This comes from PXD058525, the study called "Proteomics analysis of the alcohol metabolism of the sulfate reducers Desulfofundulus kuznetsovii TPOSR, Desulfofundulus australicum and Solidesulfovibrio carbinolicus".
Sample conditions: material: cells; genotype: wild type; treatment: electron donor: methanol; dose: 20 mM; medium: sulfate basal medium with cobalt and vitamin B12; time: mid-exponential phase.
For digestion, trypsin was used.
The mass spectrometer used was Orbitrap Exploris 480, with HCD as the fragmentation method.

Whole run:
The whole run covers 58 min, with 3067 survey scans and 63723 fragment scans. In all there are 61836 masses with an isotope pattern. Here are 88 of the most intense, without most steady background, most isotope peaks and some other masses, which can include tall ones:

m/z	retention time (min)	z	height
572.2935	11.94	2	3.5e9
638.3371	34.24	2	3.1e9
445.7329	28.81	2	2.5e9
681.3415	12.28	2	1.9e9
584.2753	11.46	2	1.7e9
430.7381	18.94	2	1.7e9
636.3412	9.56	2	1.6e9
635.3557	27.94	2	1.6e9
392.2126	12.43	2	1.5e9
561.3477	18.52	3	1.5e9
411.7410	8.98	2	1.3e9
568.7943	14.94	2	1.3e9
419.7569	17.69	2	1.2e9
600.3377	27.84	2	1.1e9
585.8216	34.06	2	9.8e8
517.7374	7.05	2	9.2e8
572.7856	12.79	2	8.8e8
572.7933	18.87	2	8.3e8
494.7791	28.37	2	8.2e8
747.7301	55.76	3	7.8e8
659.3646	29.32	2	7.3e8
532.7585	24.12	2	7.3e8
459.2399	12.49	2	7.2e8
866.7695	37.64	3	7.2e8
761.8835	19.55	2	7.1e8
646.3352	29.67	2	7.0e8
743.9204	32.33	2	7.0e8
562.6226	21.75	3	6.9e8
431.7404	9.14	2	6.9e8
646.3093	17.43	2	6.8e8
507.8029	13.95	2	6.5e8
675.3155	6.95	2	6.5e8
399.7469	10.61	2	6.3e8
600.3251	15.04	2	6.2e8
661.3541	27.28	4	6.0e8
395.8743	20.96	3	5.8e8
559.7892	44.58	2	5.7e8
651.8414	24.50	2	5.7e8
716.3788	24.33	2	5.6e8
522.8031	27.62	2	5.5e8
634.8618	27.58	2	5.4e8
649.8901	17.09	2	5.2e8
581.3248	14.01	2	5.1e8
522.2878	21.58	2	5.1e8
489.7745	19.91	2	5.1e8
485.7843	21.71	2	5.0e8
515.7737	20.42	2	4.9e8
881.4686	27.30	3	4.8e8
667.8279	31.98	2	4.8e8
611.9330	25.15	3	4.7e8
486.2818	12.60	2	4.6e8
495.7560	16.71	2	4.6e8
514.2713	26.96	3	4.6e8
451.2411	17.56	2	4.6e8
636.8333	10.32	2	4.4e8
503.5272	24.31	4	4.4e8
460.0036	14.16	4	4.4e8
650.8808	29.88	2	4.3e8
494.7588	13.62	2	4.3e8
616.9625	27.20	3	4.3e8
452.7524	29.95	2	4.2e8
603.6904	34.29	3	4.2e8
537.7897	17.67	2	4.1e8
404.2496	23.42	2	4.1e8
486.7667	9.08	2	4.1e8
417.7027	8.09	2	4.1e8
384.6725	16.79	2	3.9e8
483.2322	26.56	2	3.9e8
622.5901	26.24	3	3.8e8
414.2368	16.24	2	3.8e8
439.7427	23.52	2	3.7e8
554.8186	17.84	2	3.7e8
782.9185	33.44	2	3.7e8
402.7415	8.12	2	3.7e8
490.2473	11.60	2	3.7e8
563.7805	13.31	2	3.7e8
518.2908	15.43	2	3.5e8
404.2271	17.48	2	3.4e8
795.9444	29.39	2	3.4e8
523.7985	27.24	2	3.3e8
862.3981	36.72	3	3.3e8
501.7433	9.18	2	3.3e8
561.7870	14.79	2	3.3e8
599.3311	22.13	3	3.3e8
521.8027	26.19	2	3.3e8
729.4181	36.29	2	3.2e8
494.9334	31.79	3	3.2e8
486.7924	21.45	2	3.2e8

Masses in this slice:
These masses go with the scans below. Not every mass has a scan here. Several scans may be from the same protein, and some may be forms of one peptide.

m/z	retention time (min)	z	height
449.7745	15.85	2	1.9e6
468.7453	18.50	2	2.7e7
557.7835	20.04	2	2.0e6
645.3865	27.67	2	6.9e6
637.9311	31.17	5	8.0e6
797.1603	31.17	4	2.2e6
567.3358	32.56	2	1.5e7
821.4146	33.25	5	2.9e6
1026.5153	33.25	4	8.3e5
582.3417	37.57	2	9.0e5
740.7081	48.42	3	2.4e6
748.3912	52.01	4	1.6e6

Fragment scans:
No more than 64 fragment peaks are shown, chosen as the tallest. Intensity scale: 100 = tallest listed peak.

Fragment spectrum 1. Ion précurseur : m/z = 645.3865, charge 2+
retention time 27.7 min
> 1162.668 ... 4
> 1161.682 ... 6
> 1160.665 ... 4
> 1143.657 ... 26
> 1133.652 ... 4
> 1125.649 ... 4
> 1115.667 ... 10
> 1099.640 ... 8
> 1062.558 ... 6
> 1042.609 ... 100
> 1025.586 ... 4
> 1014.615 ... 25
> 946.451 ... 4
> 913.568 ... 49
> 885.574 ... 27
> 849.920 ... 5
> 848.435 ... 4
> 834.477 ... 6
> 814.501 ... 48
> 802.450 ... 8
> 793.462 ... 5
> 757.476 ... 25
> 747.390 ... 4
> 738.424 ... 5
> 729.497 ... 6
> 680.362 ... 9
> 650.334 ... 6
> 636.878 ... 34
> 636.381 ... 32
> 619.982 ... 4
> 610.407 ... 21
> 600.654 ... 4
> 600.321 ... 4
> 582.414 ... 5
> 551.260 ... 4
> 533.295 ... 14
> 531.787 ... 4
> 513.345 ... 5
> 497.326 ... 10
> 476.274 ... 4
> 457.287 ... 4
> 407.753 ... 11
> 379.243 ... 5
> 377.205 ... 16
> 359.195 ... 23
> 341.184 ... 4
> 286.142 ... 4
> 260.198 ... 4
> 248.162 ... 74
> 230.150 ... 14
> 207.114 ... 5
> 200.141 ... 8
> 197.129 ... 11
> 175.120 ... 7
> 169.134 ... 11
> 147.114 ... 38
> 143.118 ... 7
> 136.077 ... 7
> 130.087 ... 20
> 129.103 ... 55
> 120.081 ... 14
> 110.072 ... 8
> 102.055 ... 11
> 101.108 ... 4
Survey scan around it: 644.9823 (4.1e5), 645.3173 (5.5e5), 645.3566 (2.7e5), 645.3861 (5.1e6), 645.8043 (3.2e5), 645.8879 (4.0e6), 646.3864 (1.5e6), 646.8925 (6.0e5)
Potential peptides:
1. RVLQLFGVETK (99%)
Fragment matches:
> 1162.668 ... 4 (unassigned)
> 1161.682 ... 6 (unassigned)
> 1160.665 ... 4 (unassigned)
> 1143.657 ... 26 (b10)
> 1133.652 ... 4 (y10)
> 1125.649 ... 4 (b10-18)
> 1115.667 ... 10 (a10)
> 1099.640 ... 8 (unassigned)
> 1062.558 ... 6 (unassigned)
> 1042.609 ... 100 (b9)
> 1025.586 ... 4 (b9-17)
> 1014.615 ... 25 (a9)
> 946.451 ... 4 (unassigned)
> 913.568 ... 49 (b8)
> 885.574 ... 27 (a8)
> 849.920 ... 5 (unassigned)
> 848.435 ... 4 (unassigned)
> 834.477 ... 6 (unassigned)
> 814.501 ... 48 (b7)
> 802.450 ... 8 (unassigned)
> 793.462 ... 5 (unassigned)
> 757.476 ... 25 (b6)
> 747.390 ... 4 (unassigned)
> 738.424 ... 5 (unassigned)
> 729.497 ... 6 (unassigned)
> 680.362 ... 9 (y6)
> 650.334 ... 6 (unassigned)
> 636.878 ... 34 (prec-17^2)
> 636.381 ... 32 (prec-18^2)
> 619.982 ... 4 (unassigned)
> 610.407 ... 21 (b5)
> 600.654 ... 4 (unassigned)
> 600.321 ... 4 (unassigned)
> 582.414 ... 5 (a5)
> 551.260 ... 4 (unassigned)
> 533.295 ... 14 (y5)
> 531.787 ... 4 (unassigned)
> 513.345 ... 5 (unassigned)
> 497.326 ... 10 (b4)
> 476.274 ... 4 (y4)
> 457.287 ... 4 (b8^2)
> 407.753 ... 11 (b7^2)
> 379.243 ... 5 (b6^2)
> 377.205 ... 16 (y3)
> 359.195 ... 23 (y3-18)
> 341.184 ... 4 (unassigned)
> 286.142 ... 4 (internal GVE)
> 260.198 ... 4 (unassigned)
> 248.162 ... 74 (y2)
> 230.150 ... 14 (y2-18)
> 207.114 ... 5 (unassigned)
> 200.141 ... 8 (unassigned)
> 197.129 ... 11 (unassigned)
> 175.120 ... 7 (unassigned)
> 169.134 ... 11 (unassigned)
> 147.114 ... 38 (y1)
> 143.118 ... 7 (unassigned)
> 136.077 ... 7 (unassigned)
> 130.087 ... 20 (y1-17)
> 129.103 ... 55 (y1-18)
> 120.081 ... 14 (immonium F)
> 110.072 ... 8 (unassigned)
> 102.055 ... 11 (immonium E)
> 101.108 ... 4 (immonium K)

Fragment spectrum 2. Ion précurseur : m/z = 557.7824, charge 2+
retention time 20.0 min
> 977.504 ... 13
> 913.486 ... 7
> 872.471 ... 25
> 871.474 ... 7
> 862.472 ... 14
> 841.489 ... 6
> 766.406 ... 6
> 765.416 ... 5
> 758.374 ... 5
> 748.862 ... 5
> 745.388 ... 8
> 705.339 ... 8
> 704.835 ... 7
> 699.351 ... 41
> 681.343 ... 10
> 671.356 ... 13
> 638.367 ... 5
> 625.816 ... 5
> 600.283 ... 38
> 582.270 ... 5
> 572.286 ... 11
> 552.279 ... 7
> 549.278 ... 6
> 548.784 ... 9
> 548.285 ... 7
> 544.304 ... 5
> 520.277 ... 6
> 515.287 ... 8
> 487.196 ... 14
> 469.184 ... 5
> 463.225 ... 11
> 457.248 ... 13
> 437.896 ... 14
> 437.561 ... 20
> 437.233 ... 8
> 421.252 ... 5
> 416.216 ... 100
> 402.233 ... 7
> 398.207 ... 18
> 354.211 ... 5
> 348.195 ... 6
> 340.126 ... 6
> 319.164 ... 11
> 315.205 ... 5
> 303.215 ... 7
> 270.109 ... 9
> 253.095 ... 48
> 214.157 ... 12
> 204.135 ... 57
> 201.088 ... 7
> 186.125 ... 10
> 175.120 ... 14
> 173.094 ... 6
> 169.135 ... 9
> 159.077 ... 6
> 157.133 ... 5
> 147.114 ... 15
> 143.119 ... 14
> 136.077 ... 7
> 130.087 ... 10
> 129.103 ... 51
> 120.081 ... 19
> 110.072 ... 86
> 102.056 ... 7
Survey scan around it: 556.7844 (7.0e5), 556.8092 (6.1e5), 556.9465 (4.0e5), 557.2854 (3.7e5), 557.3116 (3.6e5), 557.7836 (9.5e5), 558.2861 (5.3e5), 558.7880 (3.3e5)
Potential peptides:
1. HDSFLVPDGK (99%)
Fragment matches:
> 977.504 ... 13 (y9)
> 913.486 ... 7 (unassigned)
> 872.471 ... 25 (unassigned)
> 871.474 ... 7 (unassigned)
> 862.472 ... 14 (y8)
> 841.489 ... 6 (unassigned)
> 766.406 ... 6 (unassigned)
> 765.416 ... 5 (unassigned)
> 758.374 ... 5 (unassigned)
> 748.862 ... 5 (unassigned)
> 745.388 ... 8 (unassigned)
> 705.339 ... 8 (unassigned)
> 704.835 ... 7 (unassigned)
> 699.351 ... 41 (b6)
> 681.343 ... 10 (b6-18)
> 671.356 ... 13 (a6)
> 638.367 ... 5 (unassigned)
> 625.816 ... 5 (unassigned)
> 600.283 ... 38 (b5)
> 582.270 ... 5 (b5-18)
> 572.286 ... 11 (a5)
> 552.279 ... 7 (unassigned)
> 549.278 ... 6 (unassigned)
> 548.784 ... 9 (prec-18^2)
> 548.285 ... 7 (unassigned)
> 544.304 ... 5 (unassigned)
> 520.277 ... 6 (unassigned)
> 515.287 ... 8 (y5)
> 487.196 ... 14 (b4)
> 469.184 ... 5 (b4-18)
> 463.225 ... 11 (internal DSFL)
> 457.248 ... 13 (unassigned)
> 437.896 ... 14 (unassigned)
> 437.561 ... 20 (unassigned)
> 437.233 ... 8 (unassigned)
> 421.252 ... 5 (unassigned)
> 416.216 ... 100 (y4)
> 402.233 ... 7 (unassigned)
> 398.207 ... 18 (y4-18)
> 354.211 ... 5 (unassigned)
> 348.195 ... 6 (internal SFL)
> 340.126 ... 6 (b3)
> 319.164 ... 11 (y3)
> 315.205 ... 5 (unassigned)
> 303.215 ... 7 (unassigned)
> 270.109 ... 9 (internal PDG)
> 253.095 ... 48 (b2)
> 214.157 ... 12 (unassigned)
> 204.135 ... 57 (y2)
> 201.088 ... 7 (unassigned)
> 186.125 ... 10 (y2-18)
> 175.120 ... 14 (unassigned)
> 173.094 ... 6 (unassigned)
> 169.135 ... 9 (unassigned)
> 159.077 ... 6 (unassigned)
> 157.133 ... 5 (unassigned)
> 147.114 ... 15 (y1)
> 143.119 ... 14 (unassigned)
> 136.077 ... 7 (unassigned)
> 130.087 ... 10 (y1-17)
> 129.103 ... 51 (y1-18)
> 120.081 ... 19 (immonium F)
> 110.072 ... 86 (immonium H)
> 102.056 ... 7 (unassigned)

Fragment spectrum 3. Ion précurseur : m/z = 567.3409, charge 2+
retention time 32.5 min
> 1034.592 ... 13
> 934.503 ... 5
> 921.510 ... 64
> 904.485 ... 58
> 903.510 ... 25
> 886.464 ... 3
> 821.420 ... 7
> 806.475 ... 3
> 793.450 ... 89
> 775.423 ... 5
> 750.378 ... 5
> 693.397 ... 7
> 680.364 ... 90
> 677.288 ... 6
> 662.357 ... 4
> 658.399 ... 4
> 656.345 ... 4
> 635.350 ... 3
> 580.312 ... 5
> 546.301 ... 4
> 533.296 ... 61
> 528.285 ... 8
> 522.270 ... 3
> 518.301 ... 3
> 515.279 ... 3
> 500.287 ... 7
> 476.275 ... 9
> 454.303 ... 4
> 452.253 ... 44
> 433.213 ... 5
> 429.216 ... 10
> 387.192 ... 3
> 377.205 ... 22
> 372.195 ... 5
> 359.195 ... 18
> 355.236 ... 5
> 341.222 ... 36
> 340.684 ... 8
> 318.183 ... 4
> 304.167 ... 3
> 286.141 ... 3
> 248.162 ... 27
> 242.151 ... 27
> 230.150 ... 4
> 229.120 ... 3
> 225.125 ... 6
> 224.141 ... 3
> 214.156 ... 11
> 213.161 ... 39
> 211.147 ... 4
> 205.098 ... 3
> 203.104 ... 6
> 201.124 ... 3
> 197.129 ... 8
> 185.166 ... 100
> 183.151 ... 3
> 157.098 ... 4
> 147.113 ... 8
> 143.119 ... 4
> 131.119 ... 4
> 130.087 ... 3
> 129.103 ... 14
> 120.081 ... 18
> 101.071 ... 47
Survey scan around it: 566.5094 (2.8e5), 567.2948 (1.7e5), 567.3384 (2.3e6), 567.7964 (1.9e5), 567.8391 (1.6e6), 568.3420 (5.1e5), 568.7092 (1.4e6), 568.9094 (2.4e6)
Against scan 1, the neutral mass is about 156.09 Da lighter. Shared peaks include scan 1's y1, y2, y3, y4, y5 and y6. Moved by the same mass: scan 1's b7 to 658.399 (b6 here).
Potential peptides:
1. VLQLFGVETK (90%)
Fragment matches:
> 1034.592 ... 13 (y9)
> 934.503 ... 5 (unassigned)
> 921.510 ... 64 (y8)
> 904.485 ... 58 (y8-17)
> 903.510 ... 25 (unassigned)
> 886.464 ... 3 (unassigned)
> 821.420 ... 7 (unassigned)
> 806.475 ... 3 (unassigned)
> 793.450 ... 89 (y7)
> 775.423 ... 5 (unassigned)
> 750.378 ... 5 (unassigned)
> 693.397 ... 7 (unassigned)
> 680.364 ... 90 (y6)
> 677.288 ... 6 (unassigned)
> 662.357 ... 4 (y6-18)
> 658.399 ... 4 (b6)
> 656.345 ... 4 (unassigned)
> 635.350 ... 3 (unassigned)
> 580.312 ... 5 (unassigned)
> 546.301 ... 4 (unassigned)
> 533.296 ... 61 (y5)
> 528.285 ... 8 (unassigned)
> 522.270 ... 3 (unassigned)
> 518.301 ... 3 (unassigned)
> 515.279 ... 3 (unassigned)
> 500.287 ... 7 (unassigned)
> 476.275 ... 9 (y4)
> 454.303 ... 4 (b4)
> 452.253 ... 44 (y8-18^2)
> 433.213 ... 5 (internal FGVE)
> 429.216 ... 10 (unassigned)
> 387.192 ... 3 (internal GVET)
> 377.205 ... 22 (y3)
> 372.195 ... 5 (unassigned)
> 359.195 ... 18 (y3-18)
> 355.236 ... 5 (internal LQL)
> 341.222 ... 36 (b3)
> 340.684 ... 8 (y6^2)
> 318.183 ... 4 (internal LFG)
> 304.167 ... 3 (internal FGV)
> 286.141 ... 3 (internal GVE)
> 248.162 ... 27 (y2)
> 242.151 ... 27 (internal LQ)
> 230.150 ... 4 (y2-18)
> 229.120 ... 3 (internal VE)
> 225.125 ... 6 (unassigned)
> 224.141 ... 3 (unassigned)
> 214.156 ... 11 (internal LQ-28)
> 213.161 ... 39 (b2)
> 211.147 ... 4 (unassigned)
> 205.098 ... 3 (internal FG)
> 203.104 ... 6 (unassigned)
> 201.124 ... 3 (internal VE-28)
> 197.129 ... 8 (unassigned)
> 185.166 ... 100 (a2)
> 183.151 ... 3 (unassigned)
> 157.098 ... 4 (internal GV)
> 147.113 ... 8 (y1)
> 143.119 ... 4 (unassigned)
> 131.119 ... 4 (unassigned)
> 130.087 ... 3 (y1-17)
> 129.103 ... 14 (y1-18)
> 120.081 ... 18 (immonium F)
> 101.071 ... 47 (immonium Q)
Probably mixed in: EALADLEAFR, 2+, precursor 567.80. Ions: y4 522.270, y5 635.350, y6 750.378, y7 821.420, y8 934.503

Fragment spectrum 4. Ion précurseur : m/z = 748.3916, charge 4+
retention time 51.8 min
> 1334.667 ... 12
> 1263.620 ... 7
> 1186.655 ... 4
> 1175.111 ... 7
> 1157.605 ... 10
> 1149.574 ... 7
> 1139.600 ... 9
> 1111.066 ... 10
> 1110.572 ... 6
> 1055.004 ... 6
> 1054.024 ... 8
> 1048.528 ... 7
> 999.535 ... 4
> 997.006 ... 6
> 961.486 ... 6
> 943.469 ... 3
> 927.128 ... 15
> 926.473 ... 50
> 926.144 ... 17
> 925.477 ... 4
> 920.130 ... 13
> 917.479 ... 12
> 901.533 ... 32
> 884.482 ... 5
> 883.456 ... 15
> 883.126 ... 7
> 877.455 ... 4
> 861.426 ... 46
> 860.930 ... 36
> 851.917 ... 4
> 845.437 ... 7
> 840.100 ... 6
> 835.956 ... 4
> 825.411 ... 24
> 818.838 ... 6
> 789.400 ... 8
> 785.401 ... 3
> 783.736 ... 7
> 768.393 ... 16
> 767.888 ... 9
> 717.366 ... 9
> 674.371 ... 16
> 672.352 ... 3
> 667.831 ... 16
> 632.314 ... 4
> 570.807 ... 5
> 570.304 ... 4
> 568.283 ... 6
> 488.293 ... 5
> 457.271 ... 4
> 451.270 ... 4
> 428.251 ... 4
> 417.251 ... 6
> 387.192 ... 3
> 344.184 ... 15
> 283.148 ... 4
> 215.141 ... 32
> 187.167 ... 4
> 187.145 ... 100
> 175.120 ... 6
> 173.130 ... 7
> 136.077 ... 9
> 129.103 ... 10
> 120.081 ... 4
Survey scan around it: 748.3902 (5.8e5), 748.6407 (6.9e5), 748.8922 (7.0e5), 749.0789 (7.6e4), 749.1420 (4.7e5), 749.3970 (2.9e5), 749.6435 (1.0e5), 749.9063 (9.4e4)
Potential peptides:
1. TIELGEKLDASIADTVANTMKDWAIER (99%)
Fragment matches:
> 1334.667 ... 12 (y11)
> 1263.620 ... 7 (y10)
> 1186.655 ... 4 (unassigned)
> 1175.111 ... 7 (unassigned)
> 1157.605 ... 10 (b11)
> 1149.574 ... 7 (y9)
> 1139.600 ... 9 (b11-18)
> 1111.066 ... 10 (y20^2 M+1)
> 1110.572 ... 6 (y20^2)
> 1055.004 ... 6 (unassigned)
> 1054.024 ... 8 (y19^2)
> 1048.528 ... 7 (y8)
> 999.535 ... 4 (b9)
> 997.006 ... 6 (unassigned)
> 961.486 ... 6 (unassigned)
> 943.469 ... 3 (unassigned)
> 927.128 ... 15 (unassigned)
> 926.473 ... 50 (y25^3 M+1)
> 926.144 ... 17 (y25^3)
> 925.477 ... 4 (unassigned)
> 920.130 ... 13 (unassigned)
> 917.479 ... 12 (y7)
> 901.533 ... 32 (unassigned)
> 884.482 ... 5 (unassigned)
> 883.456 ... 15 (y24^3 M+1)
> 883.126 ... 7 (y24^3)
> 877.455 ... 4 (unassigned)
> 861.426 ... 46 (y15^2 M+1)
> 860.930 ... 36 (y15^2)
> 851.917 ... 4 (y15-18^2)
> 845.437 ... 7 (y23^3)
> 840.100 ... 6 (unassigned)
> 835.956 ... 4 (unassigned)
> 825.411 ... 24 (y14^2)
> 818.838 ... 6 (unassigned)
> 789.400 ... 8 (y6)
> 785.401 ... 3 (unassigned)
> 783.736 ... 7 (unassigned)
> 768.393 ... 16 (y13^2 M+1)
> 767.888 ... 9 (y13^2)
> 717.366 ... 9 (y12^2)
> 674.371 ... 16 (y5)
> 672.352 ... 3 (unassigned)
> 667.831 ... 16 (y11^2)
> 632.314 ... 4 (y10^2)
> 570.807 ... 5 (b11-17^2)
> 570.304 ... 4 (b11-18^2)
> 568.283 ... 6 (unassigned)
> 488.293 ... 5 (y4)
> 457.271 ... 4 (b4)
> 451.270 ... 4 (unassigned)
> 428.251 ... 4 (internal LGEK)
> 417.251 ... 6 (y3)
> 387.192 ... 3 (internal LDAS)
> 344.184 ... 15 (b3)
> 283.148 ... 4 (unassigned)
> 215.141 ... 32 (b2)
> 187.167 ... 4 (unassigned)
> 187.145 ... 100 (a2)
> 175.120 ... 6 (y1)
> 173.130 ... 7 (unassigned)
> 136.077 ... 9 (unassigned)
> 129.103 ... 10 (unassigned)
> 120.081 ... 4 (unassigned)

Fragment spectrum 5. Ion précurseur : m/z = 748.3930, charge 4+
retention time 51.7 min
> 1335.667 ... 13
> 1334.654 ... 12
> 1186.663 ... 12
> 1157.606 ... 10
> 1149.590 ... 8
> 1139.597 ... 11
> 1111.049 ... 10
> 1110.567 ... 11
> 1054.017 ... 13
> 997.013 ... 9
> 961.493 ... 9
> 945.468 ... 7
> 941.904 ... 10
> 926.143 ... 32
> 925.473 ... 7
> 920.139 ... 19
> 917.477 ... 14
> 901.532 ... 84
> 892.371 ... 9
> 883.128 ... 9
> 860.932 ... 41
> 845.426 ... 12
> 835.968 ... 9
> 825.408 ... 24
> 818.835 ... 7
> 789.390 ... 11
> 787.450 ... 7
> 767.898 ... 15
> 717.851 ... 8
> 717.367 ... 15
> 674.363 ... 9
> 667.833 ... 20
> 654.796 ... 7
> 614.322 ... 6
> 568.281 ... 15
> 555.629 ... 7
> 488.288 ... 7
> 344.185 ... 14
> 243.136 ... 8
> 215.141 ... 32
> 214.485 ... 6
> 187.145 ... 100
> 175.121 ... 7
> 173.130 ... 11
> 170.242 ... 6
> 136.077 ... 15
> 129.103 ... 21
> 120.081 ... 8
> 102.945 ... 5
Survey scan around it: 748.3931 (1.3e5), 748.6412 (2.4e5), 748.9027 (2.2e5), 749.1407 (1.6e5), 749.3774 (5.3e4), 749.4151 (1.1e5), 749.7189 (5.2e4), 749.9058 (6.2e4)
Same precursor as scan 4 and at about the same time. Recurring here: scan 4's y13^2, y14^2, y15^2, y19^2, y20^2, y23^3, y24^3 and y25^3.
Potential peptides:
1. TIELGEKLDASIADTVANTMKDWAIER (99%)
Fragment matches:
> 1335.667 ... 13 (b25-17^2)
> 1334.654 ... 12 (y11)
> 1186.663 ... 12 (unassigned)
> 1157.606 ... 10 (b11)
> 1149.590 ... 8 (y9)
> 1139.597 ... 11 (b11-18)
> 1111.049 ... 10 (unassigned)
> 1110.567 ... 11 (y20^2)
> 1054.017 ... 13 (y19^2)
> 997.013 ... 9 (unassigned)
> 961.493 ... 9 (unassigned)
> 945.468 ... 7 (unassigned)
> 941.904 ... 10 (unassigned)
> 926.143 ... 32 (y25^3)
> 925.473 ... 7 (unassigned)
> 920.139 ... 19 (unassigned)
> 917.477 ... 14 (y7)
> 901.532 ... 84 (unassigned)
> 892.371 ... 9 (unassigned)
> 883.128 ... 9 (y24^3)
> 860.932 ... 41 (y15^2)
> 845.426 ... 12 (y23^3)
> 835.968 ... 9 (unassigned)
> 825.408 ... 24 (y14^2)
> 818.835 ... 7 (unassigned)
> 789.390 ... 11 (y6)
> 787.450 ... 7 (unassigned)
> 767.898 ... 15 (y13^2)
> 717.851 ... 8 (unassigned)
> 717.367 ... 15 (y12^2)
> 674.363 ... 9 (y5)
> 667.833 ... 20 (y11^2)
> 654.796 ... 7 (unassigned)
> 614.322 ... 6 (unassigned)
> 568.281 ... 15 (unassigned)
> 555.629 ... 7 (unassigned)
> 488.288 ... 7 (y4)
> 344.185 ... 14 (b3)
> 243.136 ... 8 (internal IE)
> 215.141 ... 32 (b2)
> 214.485 ... 6 (unassigned)
> 187.145 ... 100 (a2)
> 175.121 ... 7 (y1)
> 173.130 ... 11 (unassigned)
> 170.242 ... 6 (unassigned)
> 136.077 ... 15 (unassigned)
> 129.103 ... 21 (unassigned)
> 120.081 ... 8 (unassigned)
> 102.945 ... 5 (unassigned)

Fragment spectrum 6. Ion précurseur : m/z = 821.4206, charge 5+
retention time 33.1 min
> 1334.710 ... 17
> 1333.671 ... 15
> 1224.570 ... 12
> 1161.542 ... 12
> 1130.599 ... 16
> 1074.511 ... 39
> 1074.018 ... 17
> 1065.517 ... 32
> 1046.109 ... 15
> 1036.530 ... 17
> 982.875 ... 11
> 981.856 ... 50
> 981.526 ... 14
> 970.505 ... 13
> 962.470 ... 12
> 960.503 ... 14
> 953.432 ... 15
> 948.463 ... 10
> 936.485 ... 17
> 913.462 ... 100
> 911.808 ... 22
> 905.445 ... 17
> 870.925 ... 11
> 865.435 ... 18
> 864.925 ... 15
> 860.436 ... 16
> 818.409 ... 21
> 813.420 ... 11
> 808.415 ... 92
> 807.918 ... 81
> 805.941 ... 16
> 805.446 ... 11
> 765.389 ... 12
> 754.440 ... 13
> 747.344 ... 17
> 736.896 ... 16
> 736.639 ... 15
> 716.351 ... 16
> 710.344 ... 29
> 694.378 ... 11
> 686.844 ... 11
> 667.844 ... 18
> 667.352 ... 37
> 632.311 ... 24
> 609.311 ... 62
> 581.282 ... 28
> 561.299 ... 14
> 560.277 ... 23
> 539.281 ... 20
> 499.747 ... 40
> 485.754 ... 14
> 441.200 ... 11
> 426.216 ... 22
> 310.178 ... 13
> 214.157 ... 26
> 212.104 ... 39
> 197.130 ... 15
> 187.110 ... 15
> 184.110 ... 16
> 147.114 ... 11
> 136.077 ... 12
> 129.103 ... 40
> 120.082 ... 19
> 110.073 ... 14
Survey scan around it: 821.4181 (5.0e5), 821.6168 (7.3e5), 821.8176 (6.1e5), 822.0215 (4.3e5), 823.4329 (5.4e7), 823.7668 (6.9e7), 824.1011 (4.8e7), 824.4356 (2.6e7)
Potential peptides:
1. GATHFTHVFYPLTGLTAEKHDSFLVPDGKGGAIAEFSGK (90%)
Fragment matches:
> 1334.710 ... 17 (unassigned)
> 1333.671 ... 15 (y14)
> 1224.570 ... 12 (unassigned)
> 1161.542 ... 12 (b10)
> 1130.599 ... 16 (unassigned)
> 1074.511 ... 39 (unassigned)
> 1074.018 ... 17 (unassigned)
> 1065.517 ... 32 (unassigned)
> 1046.109 ... 15 (unassigned)
> 1036.530 ... 17 (b19^2)
> 982.875 ... 11 (unassigned)
> 981.856 ... 50 (unassigned)
> 981.526 ... 14 (y29^3)
> 970.505 ... 13 (unassigned)
> 962.470 ... 12 (unassigned)
> 960.503 ... 14 (unassigned)
> 953.432 ... 15 (unassigned)
> 948.463 ... 10 (unassigned)
> 936.485 ... 17 (y10)
> 913.462 ... 100 (unassigned)
> 911.808 ... 22 (unassigned)
> 905.445 ... 17 (unassigned)
> 870.925 ... 11 (unassigned)
> 865.435 ... 18 (unassigned)
> 864.925 ... 15 (unassigned)
> 860.436 ... 16 (unassigned)
> 818.409 ... 21 (unassigned)
> 813.420 ... 11 (unassigned)
> 808.415 ... 92 (unassigned)
> 807.918 ... 81 (unassigned)
> 805.941 ... 16 (unassigned)
> 805.446 ... 11 (unassigned)
> 765.389 ... 12 (b14^2)
> 754.440 ... 13 (unassigned)
> 747.344 ... 17 (unassigned)
> 736.896 ... 16 (unassigned)
> 736.639 ... 15 (unassigned)
> 716.351 ... 16 (unassigned)
> 710.344 ... 29 (unassigned)
> 694.378 ... 11 (unassigned)
> 686.844 ... 11 (unassigned)
> 667.844 ... 18 (unassigned)
> 667.352 ... 37 (y14^2)
> 632.311 ... 24 (y19^3)
> 609.311 ... 62 (unassigned)
> 581.282 ... 28 (b10^2)
> 561.299 ... 14 (y12^2)
> 560.277 ... 23 (unassigned)
> 539.281 ... 20 (unassigned)
> 499.747 ... 40 (b9^2)
> 485.754 ... 14 (unassigned)
> 441.200 ... 11 (unassigned)
> 426.216 ... 22 (b8^2)
> 310.178 ... 13 (unassigned)
> 214.157 ... 26 (unassigned)
> 212.104 ... 39 (b3-18)
> 197.130 ... 15 (unassigned)
> 187.110 ... 15 (y2-17)
> 184.110 ... 16 (unassigned)
> 147.114 ... 11 (y1)
> 136.077 ... 12 (immonium Y)
> 129.103 ... 40 (y1-18)
> 120.082 ... 19 (immonium F)
> 110.073 ... 14 (immonium H)

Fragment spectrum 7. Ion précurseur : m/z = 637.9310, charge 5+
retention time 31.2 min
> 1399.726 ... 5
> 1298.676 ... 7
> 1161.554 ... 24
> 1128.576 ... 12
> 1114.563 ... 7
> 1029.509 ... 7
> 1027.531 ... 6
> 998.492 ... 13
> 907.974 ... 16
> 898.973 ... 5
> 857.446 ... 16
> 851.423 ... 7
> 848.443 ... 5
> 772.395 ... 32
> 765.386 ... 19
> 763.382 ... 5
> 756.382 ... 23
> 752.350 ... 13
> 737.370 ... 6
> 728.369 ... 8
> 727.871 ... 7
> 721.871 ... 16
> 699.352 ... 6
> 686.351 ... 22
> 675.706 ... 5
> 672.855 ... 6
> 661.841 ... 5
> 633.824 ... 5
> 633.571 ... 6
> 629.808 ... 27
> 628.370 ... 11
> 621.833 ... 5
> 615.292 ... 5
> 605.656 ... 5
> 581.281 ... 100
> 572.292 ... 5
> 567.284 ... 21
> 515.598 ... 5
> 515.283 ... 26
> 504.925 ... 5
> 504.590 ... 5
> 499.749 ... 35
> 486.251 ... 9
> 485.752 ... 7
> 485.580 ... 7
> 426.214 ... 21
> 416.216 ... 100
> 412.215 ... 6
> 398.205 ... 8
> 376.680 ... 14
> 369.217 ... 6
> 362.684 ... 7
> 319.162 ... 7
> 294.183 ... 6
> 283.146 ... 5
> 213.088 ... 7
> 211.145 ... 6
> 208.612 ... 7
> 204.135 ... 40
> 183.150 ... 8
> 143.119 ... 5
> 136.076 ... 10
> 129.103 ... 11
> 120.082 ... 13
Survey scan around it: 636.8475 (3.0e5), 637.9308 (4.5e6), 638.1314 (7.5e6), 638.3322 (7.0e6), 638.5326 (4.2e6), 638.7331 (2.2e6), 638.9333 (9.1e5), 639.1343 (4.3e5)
Relative to scan 6, this peptide measures about 917.45 Da lighter. Recurring here: scan 6's b8^2, b9^2, b10, b10^2 and b14^2. Moved by the same mass: that scan's y14 to 416.216 (y4 here).
Potential peptides:
1. GATHFTHVFYPLTGLTAEKHDSFLVPDGK (99%)
Fragment matches:
> 1399.726 ... 5 (unassigned)
> 1298.676 ... 7 (unassigned)
> 1161.554 ... 24 (b10)
> 1128.576 ... 12 (unassigned)
> 1114.563 ... 7 (y10)
> 1029.509 ... 7 (unassigned)
> 1027.531 ... 6 (b19-18^2)
> 998.492 ... 13 (b9)
> 907.974 ... 16 (b17^2)
> 898.973 ... 5 (b17-18^2)
> 857.446 ... 16 (y16^2)
> 851.423 ... 7 (b8)
> 848.443 ... 5 (y16-18^2)
> 772.395 ... 32 (y14^2)
> 765.386 ... 19 (b14^2)
> 763.382 ... 5 (unassigned)
> 756.382 ... 23 (b14-18^2)
> 752.350 ... 13 (b7)
> 737.370 ... 6 (unassigned)
> 728.369 ... 8 (b13-18^2 M+1)
> 727.871 ... 7 (b13-18^2)
> 721.871 ... 16 (y13^2)
> 699.352 ... 6 (unassigned)
> 686.351 ... 22 (b12^2)
> 675.706 ... 5 (unassigned)
> 672.855 ... 6 (unassigned)
> 661.841 ... 5 (unassigned)
> 633.824 ... 5 (unassigned)
> 633.571 ... 6 (unassigned)
> 629.808 ... 27 (b11^2)
> 628.370 ... 11 (y6)
> 621.833 ... 5 (y11^2)
> 615.292 ... 5 (b6)
> 605.656 ... 5 (unassigned)
> 581.281 ... 100 (b10^2)
> 572.292 ... 5 (unassigned)
> 567.284 ... 21 (unassigned)
> 515.598 ... 5 (unassigned)
> 515.283 ... 26 (y5)
> 504.925 ... 5 (unassigned)
> 504.590 ... 5 (unassigned)
> 499.749 ... 35 (b9^2)
> 486.251 ... 9 (unassigned)
> 485.752 ... 7 (unassigned)
> 485.580 ... 7 (unassigned)
> 426.214 ... 21 (b8^2)
> 416.216 ... 100 (y4)
> 412.215 ... 6 (unassigned)
> 398.205 ... 8 (y4-18)
> 376.680 ... 14 (b7^2)
> 369.217 ... 6 (internal PLTG)
> 362.684 ... 7 (unassigned)
> 319.162 ... 7 (y3)
> 294.183 ... 6 (unassigned)
> 283.146 ... 5 (unassigned)
> 213.088 ... 7 (internal PD)
> 211.145 ... 6 (internal PL)
> 208.612 ... 7 (y4^2)
> 204.135 ... 40 (y2)
> 183.150 ... 8 (internal PL-28)
> 143.119 ... 5 (unassigned)
> 136.076 ... 10 (immonium Y)
> 129.103 ... 11 (y1-18)
> 120.082 ... 13 (immonium F)

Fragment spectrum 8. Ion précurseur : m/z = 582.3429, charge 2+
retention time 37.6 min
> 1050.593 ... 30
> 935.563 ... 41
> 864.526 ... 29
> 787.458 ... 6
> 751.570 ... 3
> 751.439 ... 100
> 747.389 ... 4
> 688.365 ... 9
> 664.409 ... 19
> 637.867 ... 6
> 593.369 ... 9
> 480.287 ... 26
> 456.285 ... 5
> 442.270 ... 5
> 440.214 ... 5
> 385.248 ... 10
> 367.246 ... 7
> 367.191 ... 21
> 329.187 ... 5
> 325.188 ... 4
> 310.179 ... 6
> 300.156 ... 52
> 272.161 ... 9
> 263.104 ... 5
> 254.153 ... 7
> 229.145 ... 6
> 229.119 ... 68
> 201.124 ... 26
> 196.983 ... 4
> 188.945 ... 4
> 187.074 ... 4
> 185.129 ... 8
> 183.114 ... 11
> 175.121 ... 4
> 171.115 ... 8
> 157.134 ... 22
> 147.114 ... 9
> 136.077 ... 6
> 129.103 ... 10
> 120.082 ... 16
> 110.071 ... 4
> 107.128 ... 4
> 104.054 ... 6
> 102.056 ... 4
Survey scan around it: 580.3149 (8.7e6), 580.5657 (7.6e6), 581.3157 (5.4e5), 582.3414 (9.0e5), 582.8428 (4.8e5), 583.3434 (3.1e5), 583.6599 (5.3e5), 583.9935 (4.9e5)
Potential peptides:
1. LDAISAIIGYK (99%)
Fragment matches:
> 1050.593 ... 30 (y10)
> 935.563 ... 41 (y9)
> 864.526 ... 29 (y8)
> 787.458 ... 6 (unassigned)
> 751.570 ... 3 (unassigned)
> 751.439 ... 100 (y7)
> 747.389 ... 4 (unassigned)
> 688.365 ... 9 (unassigned)
> 664.409 ... 19 (y6)
> 637.867 ... 6 (unassigned)
> 593.369 ... 9 (y5)
> 480.287 ... 26 (y4)
> 456.285 ... 5 (unassigned)
> 442.270 ... 5 (unassigned)
> 440.214 ... 5 (unassigned)
> 385.248 ... 10 (internal ISAI)
> 367.246 ... 7 (unassigned)
> 367.191 ... 21 (unassigned)
> 329.187 ... 5 (unassigned)
> 325.188 ... 4 (unassigned)
> 310.179 ... 6 (y2)
> 300.156 ... 52 (b3)
> 272.161 ... 9 (a3)
> 263.104 ... 5 (unassigned)
> 254.153 ... 7 (unassigned)
> 229.145 ... 6 (unassigned)
> 229.119 ... 68 (b2)
> 201.124 ... 26 (a2)
> 196.983 ... 4 (unassigned)
> 188.945 ... 4 (unassigned)
> 187.074 ... 4 (internal DA)
> 185.129 ... 8 (internal AI)
> 183.114 ... 11 (unassigned)
> 175.121 ... 4 (unassigned)
> 171.115 ... 8 (internal IG)
> 157.134 ... 22 (internal AI-28)
> 147.114 ... 9 (y1)
> 136.077 ... 6 (immonium Y)
> 129.103 ... 10 (y1-18)
> 120.082 ... 16 (unassigned)
> 110.071 ... 4 (unassigned)
> 107.128 ... 4 (unassigned)
> 104.054 ... 6 (unassigned)
> 102.056 ... 4 (unassigned)

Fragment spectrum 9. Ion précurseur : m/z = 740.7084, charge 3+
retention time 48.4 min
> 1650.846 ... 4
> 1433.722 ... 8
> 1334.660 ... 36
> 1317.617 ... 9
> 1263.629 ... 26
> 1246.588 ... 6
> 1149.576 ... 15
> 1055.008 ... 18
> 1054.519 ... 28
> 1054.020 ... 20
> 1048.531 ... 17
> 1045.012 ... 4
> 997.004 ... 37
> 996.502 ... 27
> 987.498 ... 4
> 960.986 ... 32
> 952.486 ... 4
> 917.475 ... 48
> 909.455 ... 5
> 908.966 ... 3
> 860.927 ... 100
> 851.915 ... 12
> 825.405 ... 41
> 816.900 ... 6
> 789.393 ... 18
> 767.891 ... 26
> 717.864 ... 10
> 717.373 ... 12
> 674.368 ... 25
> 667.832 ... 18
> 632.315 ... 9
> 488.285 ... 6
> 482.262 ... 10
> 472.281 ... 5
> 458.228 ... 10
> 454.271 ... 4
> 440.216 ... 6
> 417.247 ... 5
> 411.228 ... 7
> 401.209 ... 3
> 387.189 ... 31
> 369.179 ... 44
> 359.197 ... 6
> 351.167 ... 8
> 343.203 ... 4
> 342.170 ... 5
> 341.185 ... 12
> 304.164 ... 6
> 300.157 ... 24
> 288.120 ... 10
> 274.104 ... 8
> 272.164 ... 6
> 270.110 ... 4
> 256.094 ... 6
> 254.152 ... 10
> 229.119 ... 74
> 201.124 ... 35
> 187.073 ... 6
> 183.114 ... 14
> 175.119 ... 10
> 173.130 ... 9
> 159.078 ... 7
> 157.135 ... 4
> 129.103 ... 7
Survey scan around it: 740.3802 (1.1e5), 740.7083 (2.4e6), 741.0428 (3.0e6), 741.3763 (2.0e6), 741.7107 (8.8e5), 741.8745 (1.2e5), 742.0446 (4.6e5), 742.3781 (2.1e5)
Relative to scan 4, this peptide measures about 770.43 Da lighter. The peaks in common include scan 4's y10^2, y11, y11^2, y12^2, y13^2, y14^2, y15^2 and y19^2.
Potential peptides:
1. LDASIADTVANTMKDWAIER (99%)
Fragment matches:
> 1650.846 ... 4 (unassigned)
> 1433.722 ... 8 (y12)
> 1334.660 ... 36 (y11)
> 1317.617 ... 9 (unassigned)
> 1263.629 ... 26 (y10)
> 1246.588 ... 6 (y10-17)
> 1149.576 ... 15 (y9)
> 1055.008 ... 18 (unassigned)
> 1054.519 ... 28 (b11-17)
> 1054.020 ... 20 (y19^2)
> 1048.531 ... 17 (y8)
> 1045.012 ... 4 (y19-18^2)
> 997.004 ... 37 (y18^2 M+1)
> 996.502 ... 27 (y18^2)
> 987.498 ... 4 (y18-18^2)
> 960.986 ... 32 (y17^2)
> 952.486 ... 4 (unassigned)
> 917.475 ... 48 (unassigned)
> 909.455 ... 5 (unassigned)
> 908.966 ... 3 (unassigned)
> 860.927 ... 100 (y15^2)
> 851.915 ... 12 (y15-18^2)
> 825.405 ... 41 (y14^2)
> 816.900 ... 6 (y14-17^2)
> 789.393 ... 18 (y6)
> 767.891 ... 26 (y13^2)
> 717.864 ... 10 (unassigned)
> 717.373 ... 12 (y12^2)
> 674.368 ... 25 (y5)
> 667.832 ... 18 (y11^2)
> 632.315 ... 9 (y10^2)
> 488.285 ... 6 (y4)
> 482.262 ... 10 (b5-18)
> 472.281 ... 5 (unassigned)
> 458.228 ... 10 (unassigned)
> 454.271 ... 4 (unassigned)
> 440.216 ... 6 (unassigned)
> 417.247 ... 5 (y3)
> 411.228 ... 7 (unassigned)
> 401.209 ... 3 (unassigned)
> 387.189 ... 31 (b4)
> 369.179 ... 44 (b4-18)
> 359.197 ... 6 (a4)
> 351.167 ... 8 (unassigned)
> 343.203 ... 4 (unassigned)
> 342.170 ... 5 (unassigned)
> 341.185 ... 12 (unassigned)
> 304.164 ... 6 (y2)
> 300.157 ... 24 (b3)
> 288.120 ... 10 (internal ADT)
> 274.104 ... 8 (internal DAS)
> 272.164 ... 6 (a3)
> 270.110 ... 4 (internal ADT-18)
> 256.094 ... 6 (internal DAS-18)
> 254.152 ... 10 (unassigned)
> 229.119 ... 74 (b2)
> 201.124 ... 35 (a2)
> 187.073 ... 6 (internal DA)
> 183.114 ... 14 (unassigned)
> 175.119 ... 10 (y1)
> 173.130 ... 9 (unassigned)
> 159.078 ... 7 (internal AS)
> 157.135 ... 4 (unassigned)
> 129.103 ... 7 (unassigned)

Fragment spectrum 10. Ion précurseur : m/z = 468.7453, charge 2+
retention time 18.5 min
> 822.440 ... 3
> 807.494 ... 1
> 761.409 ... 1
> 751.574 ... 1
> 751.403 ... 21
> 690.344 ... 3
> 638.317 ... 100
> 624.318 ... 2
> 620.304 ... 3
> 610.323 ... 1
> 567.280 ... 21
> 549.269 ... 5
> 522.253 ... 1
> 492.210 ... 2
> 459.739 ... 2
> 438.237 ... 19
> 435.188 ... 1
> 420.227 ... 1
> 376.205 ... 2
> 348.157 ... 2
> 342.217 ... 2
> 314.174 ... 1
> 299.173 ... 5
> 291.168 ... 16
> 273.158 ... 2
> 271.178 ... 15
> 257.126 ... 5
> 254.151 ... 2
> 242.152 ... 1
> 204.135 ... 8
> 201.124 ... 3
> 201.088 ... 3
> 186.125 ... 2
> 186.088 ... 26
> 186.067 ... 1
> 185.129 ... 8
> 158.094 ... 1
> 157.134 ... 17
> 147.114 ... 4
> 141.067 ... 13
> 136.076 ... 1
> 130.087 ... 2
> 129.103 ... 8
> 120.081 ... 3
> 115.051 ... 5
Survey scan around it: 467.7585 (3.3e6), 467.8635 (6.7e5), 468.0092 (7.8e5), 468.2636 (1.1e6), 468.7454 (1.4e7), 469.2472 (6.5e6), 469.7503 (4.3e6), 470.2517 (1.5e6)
Potential peptides:
1. GGAIAEFSGK (99%)
Fragment matches:
> 822.440 ... 3 (y8)
> 807.494 ... 1 (unassigned)
> 761.409 ... 1 (unassigned)
> 751.574 ... 1 (unassigned)
> 751.403 ... 21 (y7)
> 690.344 ... 3 (unassigned)
> 638.317 ... 100 (y6)
> 624.318 ... 2 (unassigned)
> 620.304 ... 3 (y6-18)
> 610.323 ... 1 (unassigned)
> 567.280 ... 21 (y5)
> 549.269 ... 5 (y5-18)
> 522.253 ... 1 (unassigned)
> 492.210 ... 2 (unassigned)
> 459.739 ... 2 (prec-18^2)
> 438.237 ... 19 (y4)
> 435.188 ... 1 (internal AEFS)
> 420.227 ... 1 (y4-18)
> 376.205 ... 2 (y7^2)
> 348.157 ... 2 (internal AEF)
> 342.217 ... 2 (unassigned)
> 314.174 ... 1 (internal IAE)
> 299.173 ... 5 (b4)
> 291.168 ... 16 (y3)
> 273.158 ... 2 (y3-18)
> 271.178 ... 15 (a4)
> 257.126 ... 5 (unassigned)
> 254.151 ... 2 (unassigned)
> 242.152 ... 1 (internal GAI)
> 204.135 ... 8 (y2)
> 201.124 ... 3 (unassigned)
> 201.088 ... 3 (internal AE)
> 186.125 ... 2 (y2-18)
> 186.088 ... 26 (b3)
> 186.067 ... 1 (unassigned)
> 185.129 ... 8 (internal AI)
> 158.094 ... 1 (a3)
> 157.134 ... 17 (internal AI-28)
> 147.114 ... 4 (y1)
> 141.067 ... 13 (unassigned)
> 136.076 ... 1 (unassigned)
> 130.087 ... 2 (y1-17)
> 129.103 ... 8 (y1-18)
> 120.081 ... 3 (immonium F)
> 115.051 ... 5 (b2)

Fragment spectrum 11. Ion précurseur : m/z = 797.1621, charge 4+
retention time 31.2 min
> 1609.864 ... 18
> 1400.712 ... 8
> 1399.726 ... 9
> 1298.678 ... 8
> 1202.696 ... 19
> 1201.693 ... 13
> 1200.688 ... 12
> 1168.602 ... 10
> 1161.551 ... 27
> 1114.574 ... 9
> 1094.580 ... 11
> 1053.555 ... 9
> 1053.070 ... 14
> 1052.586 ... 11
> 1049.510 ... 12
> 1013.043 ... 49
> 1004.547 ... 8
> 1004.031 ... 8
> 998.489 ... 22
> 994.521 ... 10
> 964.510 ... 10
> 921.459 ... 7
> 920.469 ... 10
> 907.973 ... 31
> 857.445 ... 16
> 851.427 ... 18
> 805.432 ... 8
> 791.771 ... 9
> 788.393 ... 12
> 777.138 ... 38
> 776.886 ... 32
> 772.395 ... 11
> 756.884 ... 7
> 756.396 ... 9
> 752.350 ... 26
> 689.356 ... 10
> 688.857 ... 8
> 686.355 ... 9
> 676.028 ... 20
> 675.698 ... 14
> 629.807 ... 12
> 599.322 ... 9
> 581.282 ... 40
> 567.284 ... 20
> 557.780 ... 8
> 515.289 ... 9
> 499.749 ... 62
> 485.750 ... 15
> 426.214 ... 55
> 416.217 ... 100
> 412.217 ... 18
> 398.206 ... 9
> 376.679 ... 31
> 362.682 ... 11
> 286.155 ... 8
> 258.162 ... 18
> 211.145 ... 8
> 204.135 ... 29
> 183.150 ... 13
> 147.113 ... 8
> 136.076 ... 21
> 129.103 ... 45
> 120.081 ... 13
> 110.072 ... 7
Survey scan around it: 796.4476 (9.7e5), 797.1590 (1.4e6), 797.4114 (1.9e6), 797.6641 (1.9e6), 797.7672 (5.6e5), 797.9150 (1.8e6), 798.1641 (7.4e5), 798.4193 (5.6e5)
The same neutral mass as scan 7, in a different charge state and at about the same time. The peaks in common include scan 7's b12^2, b17^2, y2, y4, y5, y10, y14^2 and y16^2.
Potential peptides:
1. GATHFTHVFYPLTGLTAEKHDSFLVPDGK (99%)
Fragment matches:
> 1609.864 ... 18 (unassigned)
> 1400.712 ... 8 (unassigned)
> 1399.726 ... 9 (unassigned)
> 1298.678 ... 8 (unassigned)
> 1202.696 ... 19 (unassigned)
> 1201.693 ... 13 (unassigned)
> 1200.688 ... 12 (unassigned)
> 1168.602 ... 10 (unassigned)
> 1161.551 ... 27 (b10)
> 1114.574 ... 9 (y10)
> 1094.580 ... 11 (y20^2)
> 1053.555 ... 9 (unassigned)
> 1053.070 ... 14 (unassigned)
> 1052.586 ... 11 (unassigned)
> 1049.510 ... 12 (unassigned)
> 1013.043 ... 49 (y19^2)
> 1004.547 ... 8 (unassigned)
> 1004.031 ... 8 (y19-18^2)
> 998.489 ... 22 (b9)
> 994.521 ... 10 (unassigned)
> 964.510 ... 10 (y18^2)
> 921.459 ... 7 (unassigned)
> 920.469 ... 10 (unassigned)
> 907.973 ... 31 (b17^2)
> 857.445 ... 16 (y16^2)
> 851.427 ... 18 (b8)
> 805.432 ... 8 (unassigned)
> 791.771 ... 9 (unassigned)
> 788.393 ... 12 (unassigned)
> 777.138 ... 38 (unassigned)
> 776.886 ... 32 (unassigned)
> 772.395 ... 11 (y14^2)
> 756.884 ... 7 (unassigned)
> 756.396 ... 9 (unassigned)
> 752.350 ... 26 (b7)
> 689.356 ... 10 (unassigned)
> 688.857 ... 8 (unassigned)
> 686.355 ... 9 (b12^2)
> 676.028 ... 20 (y19^3 M+1)
> 675.698 ... 14 (y19^3)
> 629.807 ... 12 (b11^2)
> 599.322 ... 9 (unassigned)
> 581.282 ... 40 (b10^2)
> 567.284 ... 20 (unassigned)
> 557.780 ... 8 (y10^2)
> 515.289 ... 9 (y5)
> 499.749 ... 62 (b9^2)
> 485.750 ... 15 (unassigned)
> 426.214 ... 55 (b8^2)
> 416.217 ... 100 (y4)
> 412.217 ... 18 (unassigned)
> 398.206 ... 9 (y4-18)
> 376.679 ... 31 (b7^2)
> 362.682 ... 11 (unassigned)
> 286.155 ... 8 (unassigned)
> 258.162 ... 18 (unassigned)
> 211.145 ... 8 (internal PL)
> 204.135 ... 29 (y2)
> 183.150 ... 13 (internal PL-28)
> 147.113 ... 8 (y1)
> 136.076 ... 21 (immonium Y)
> 129.103 ... 45 (y1-18)
> 120.081 ... 13 (immonium F)
> 110.072 ... 7 (immonium H)

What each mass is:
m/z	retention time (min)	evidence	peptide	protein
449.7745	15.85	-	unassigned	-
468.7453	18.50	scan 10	GGAIAEFSGK	Glutamine synthetase type III (A0A4P6HNE3)
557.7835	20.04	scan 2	HDSFLVPDGK	Glutamine synthetase type III (A0A4P6HNE3)
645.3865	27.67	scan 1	RVLQLFGVETK	Glutamine synthetase type III (A0A4P6HNE3)
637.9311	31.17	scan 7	GATHFTHVFYPLTGLTAEKHDSFLVPDGK	Glutamine synthetase type III (A0A4P6HNE3)
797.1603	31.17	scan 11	GATHFTHVFYPLTGLTAEKHDSFLVPDGK	Glutamine synthetase type III (A0A4P6HNE3)
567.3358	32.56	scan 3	VLQLFGVETK	Glutamine synthetase type III (A0A4P6HNE3)
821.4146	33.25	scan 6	GATHFTHVFYPLTGLTAEKHDSFLVPDGKGGAIAEFSGK	Glutamine synthetase type III (A0A4P6HNE3)
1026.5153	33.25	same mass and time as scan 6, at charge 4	GATHFTHVFYPLTGLTAEKHDSFLVPDGKGGAIAEFSGK	Glutamine synthetase type III (A0A4P6HNE3)
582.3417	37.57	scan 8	LDAISAIIGYK	Glutamine synthetase type III (A0A4P6HNE3)
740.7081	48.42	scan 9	LDASIADTVANTMKDWAIER	Glutamine synthetase type III (A0A4P6HNE3)
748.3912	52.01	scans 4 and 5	TIELGEKLDASIADTVANTMKDWAIER	Glutamine synthetase type III (A0A4P6HNE3)

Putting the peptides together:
- Scans 1, 2, 3, 4, 5, 6, 7, 8, 9, 10 and 11: 9 peptides of Glutamine synthetase type III (C3Y92_15645, A0A4P6HNE3, Solidesulfovibrio carbinolicus). These scans cover residues 8-18, 60-125 and 204-214 of its 726 residues.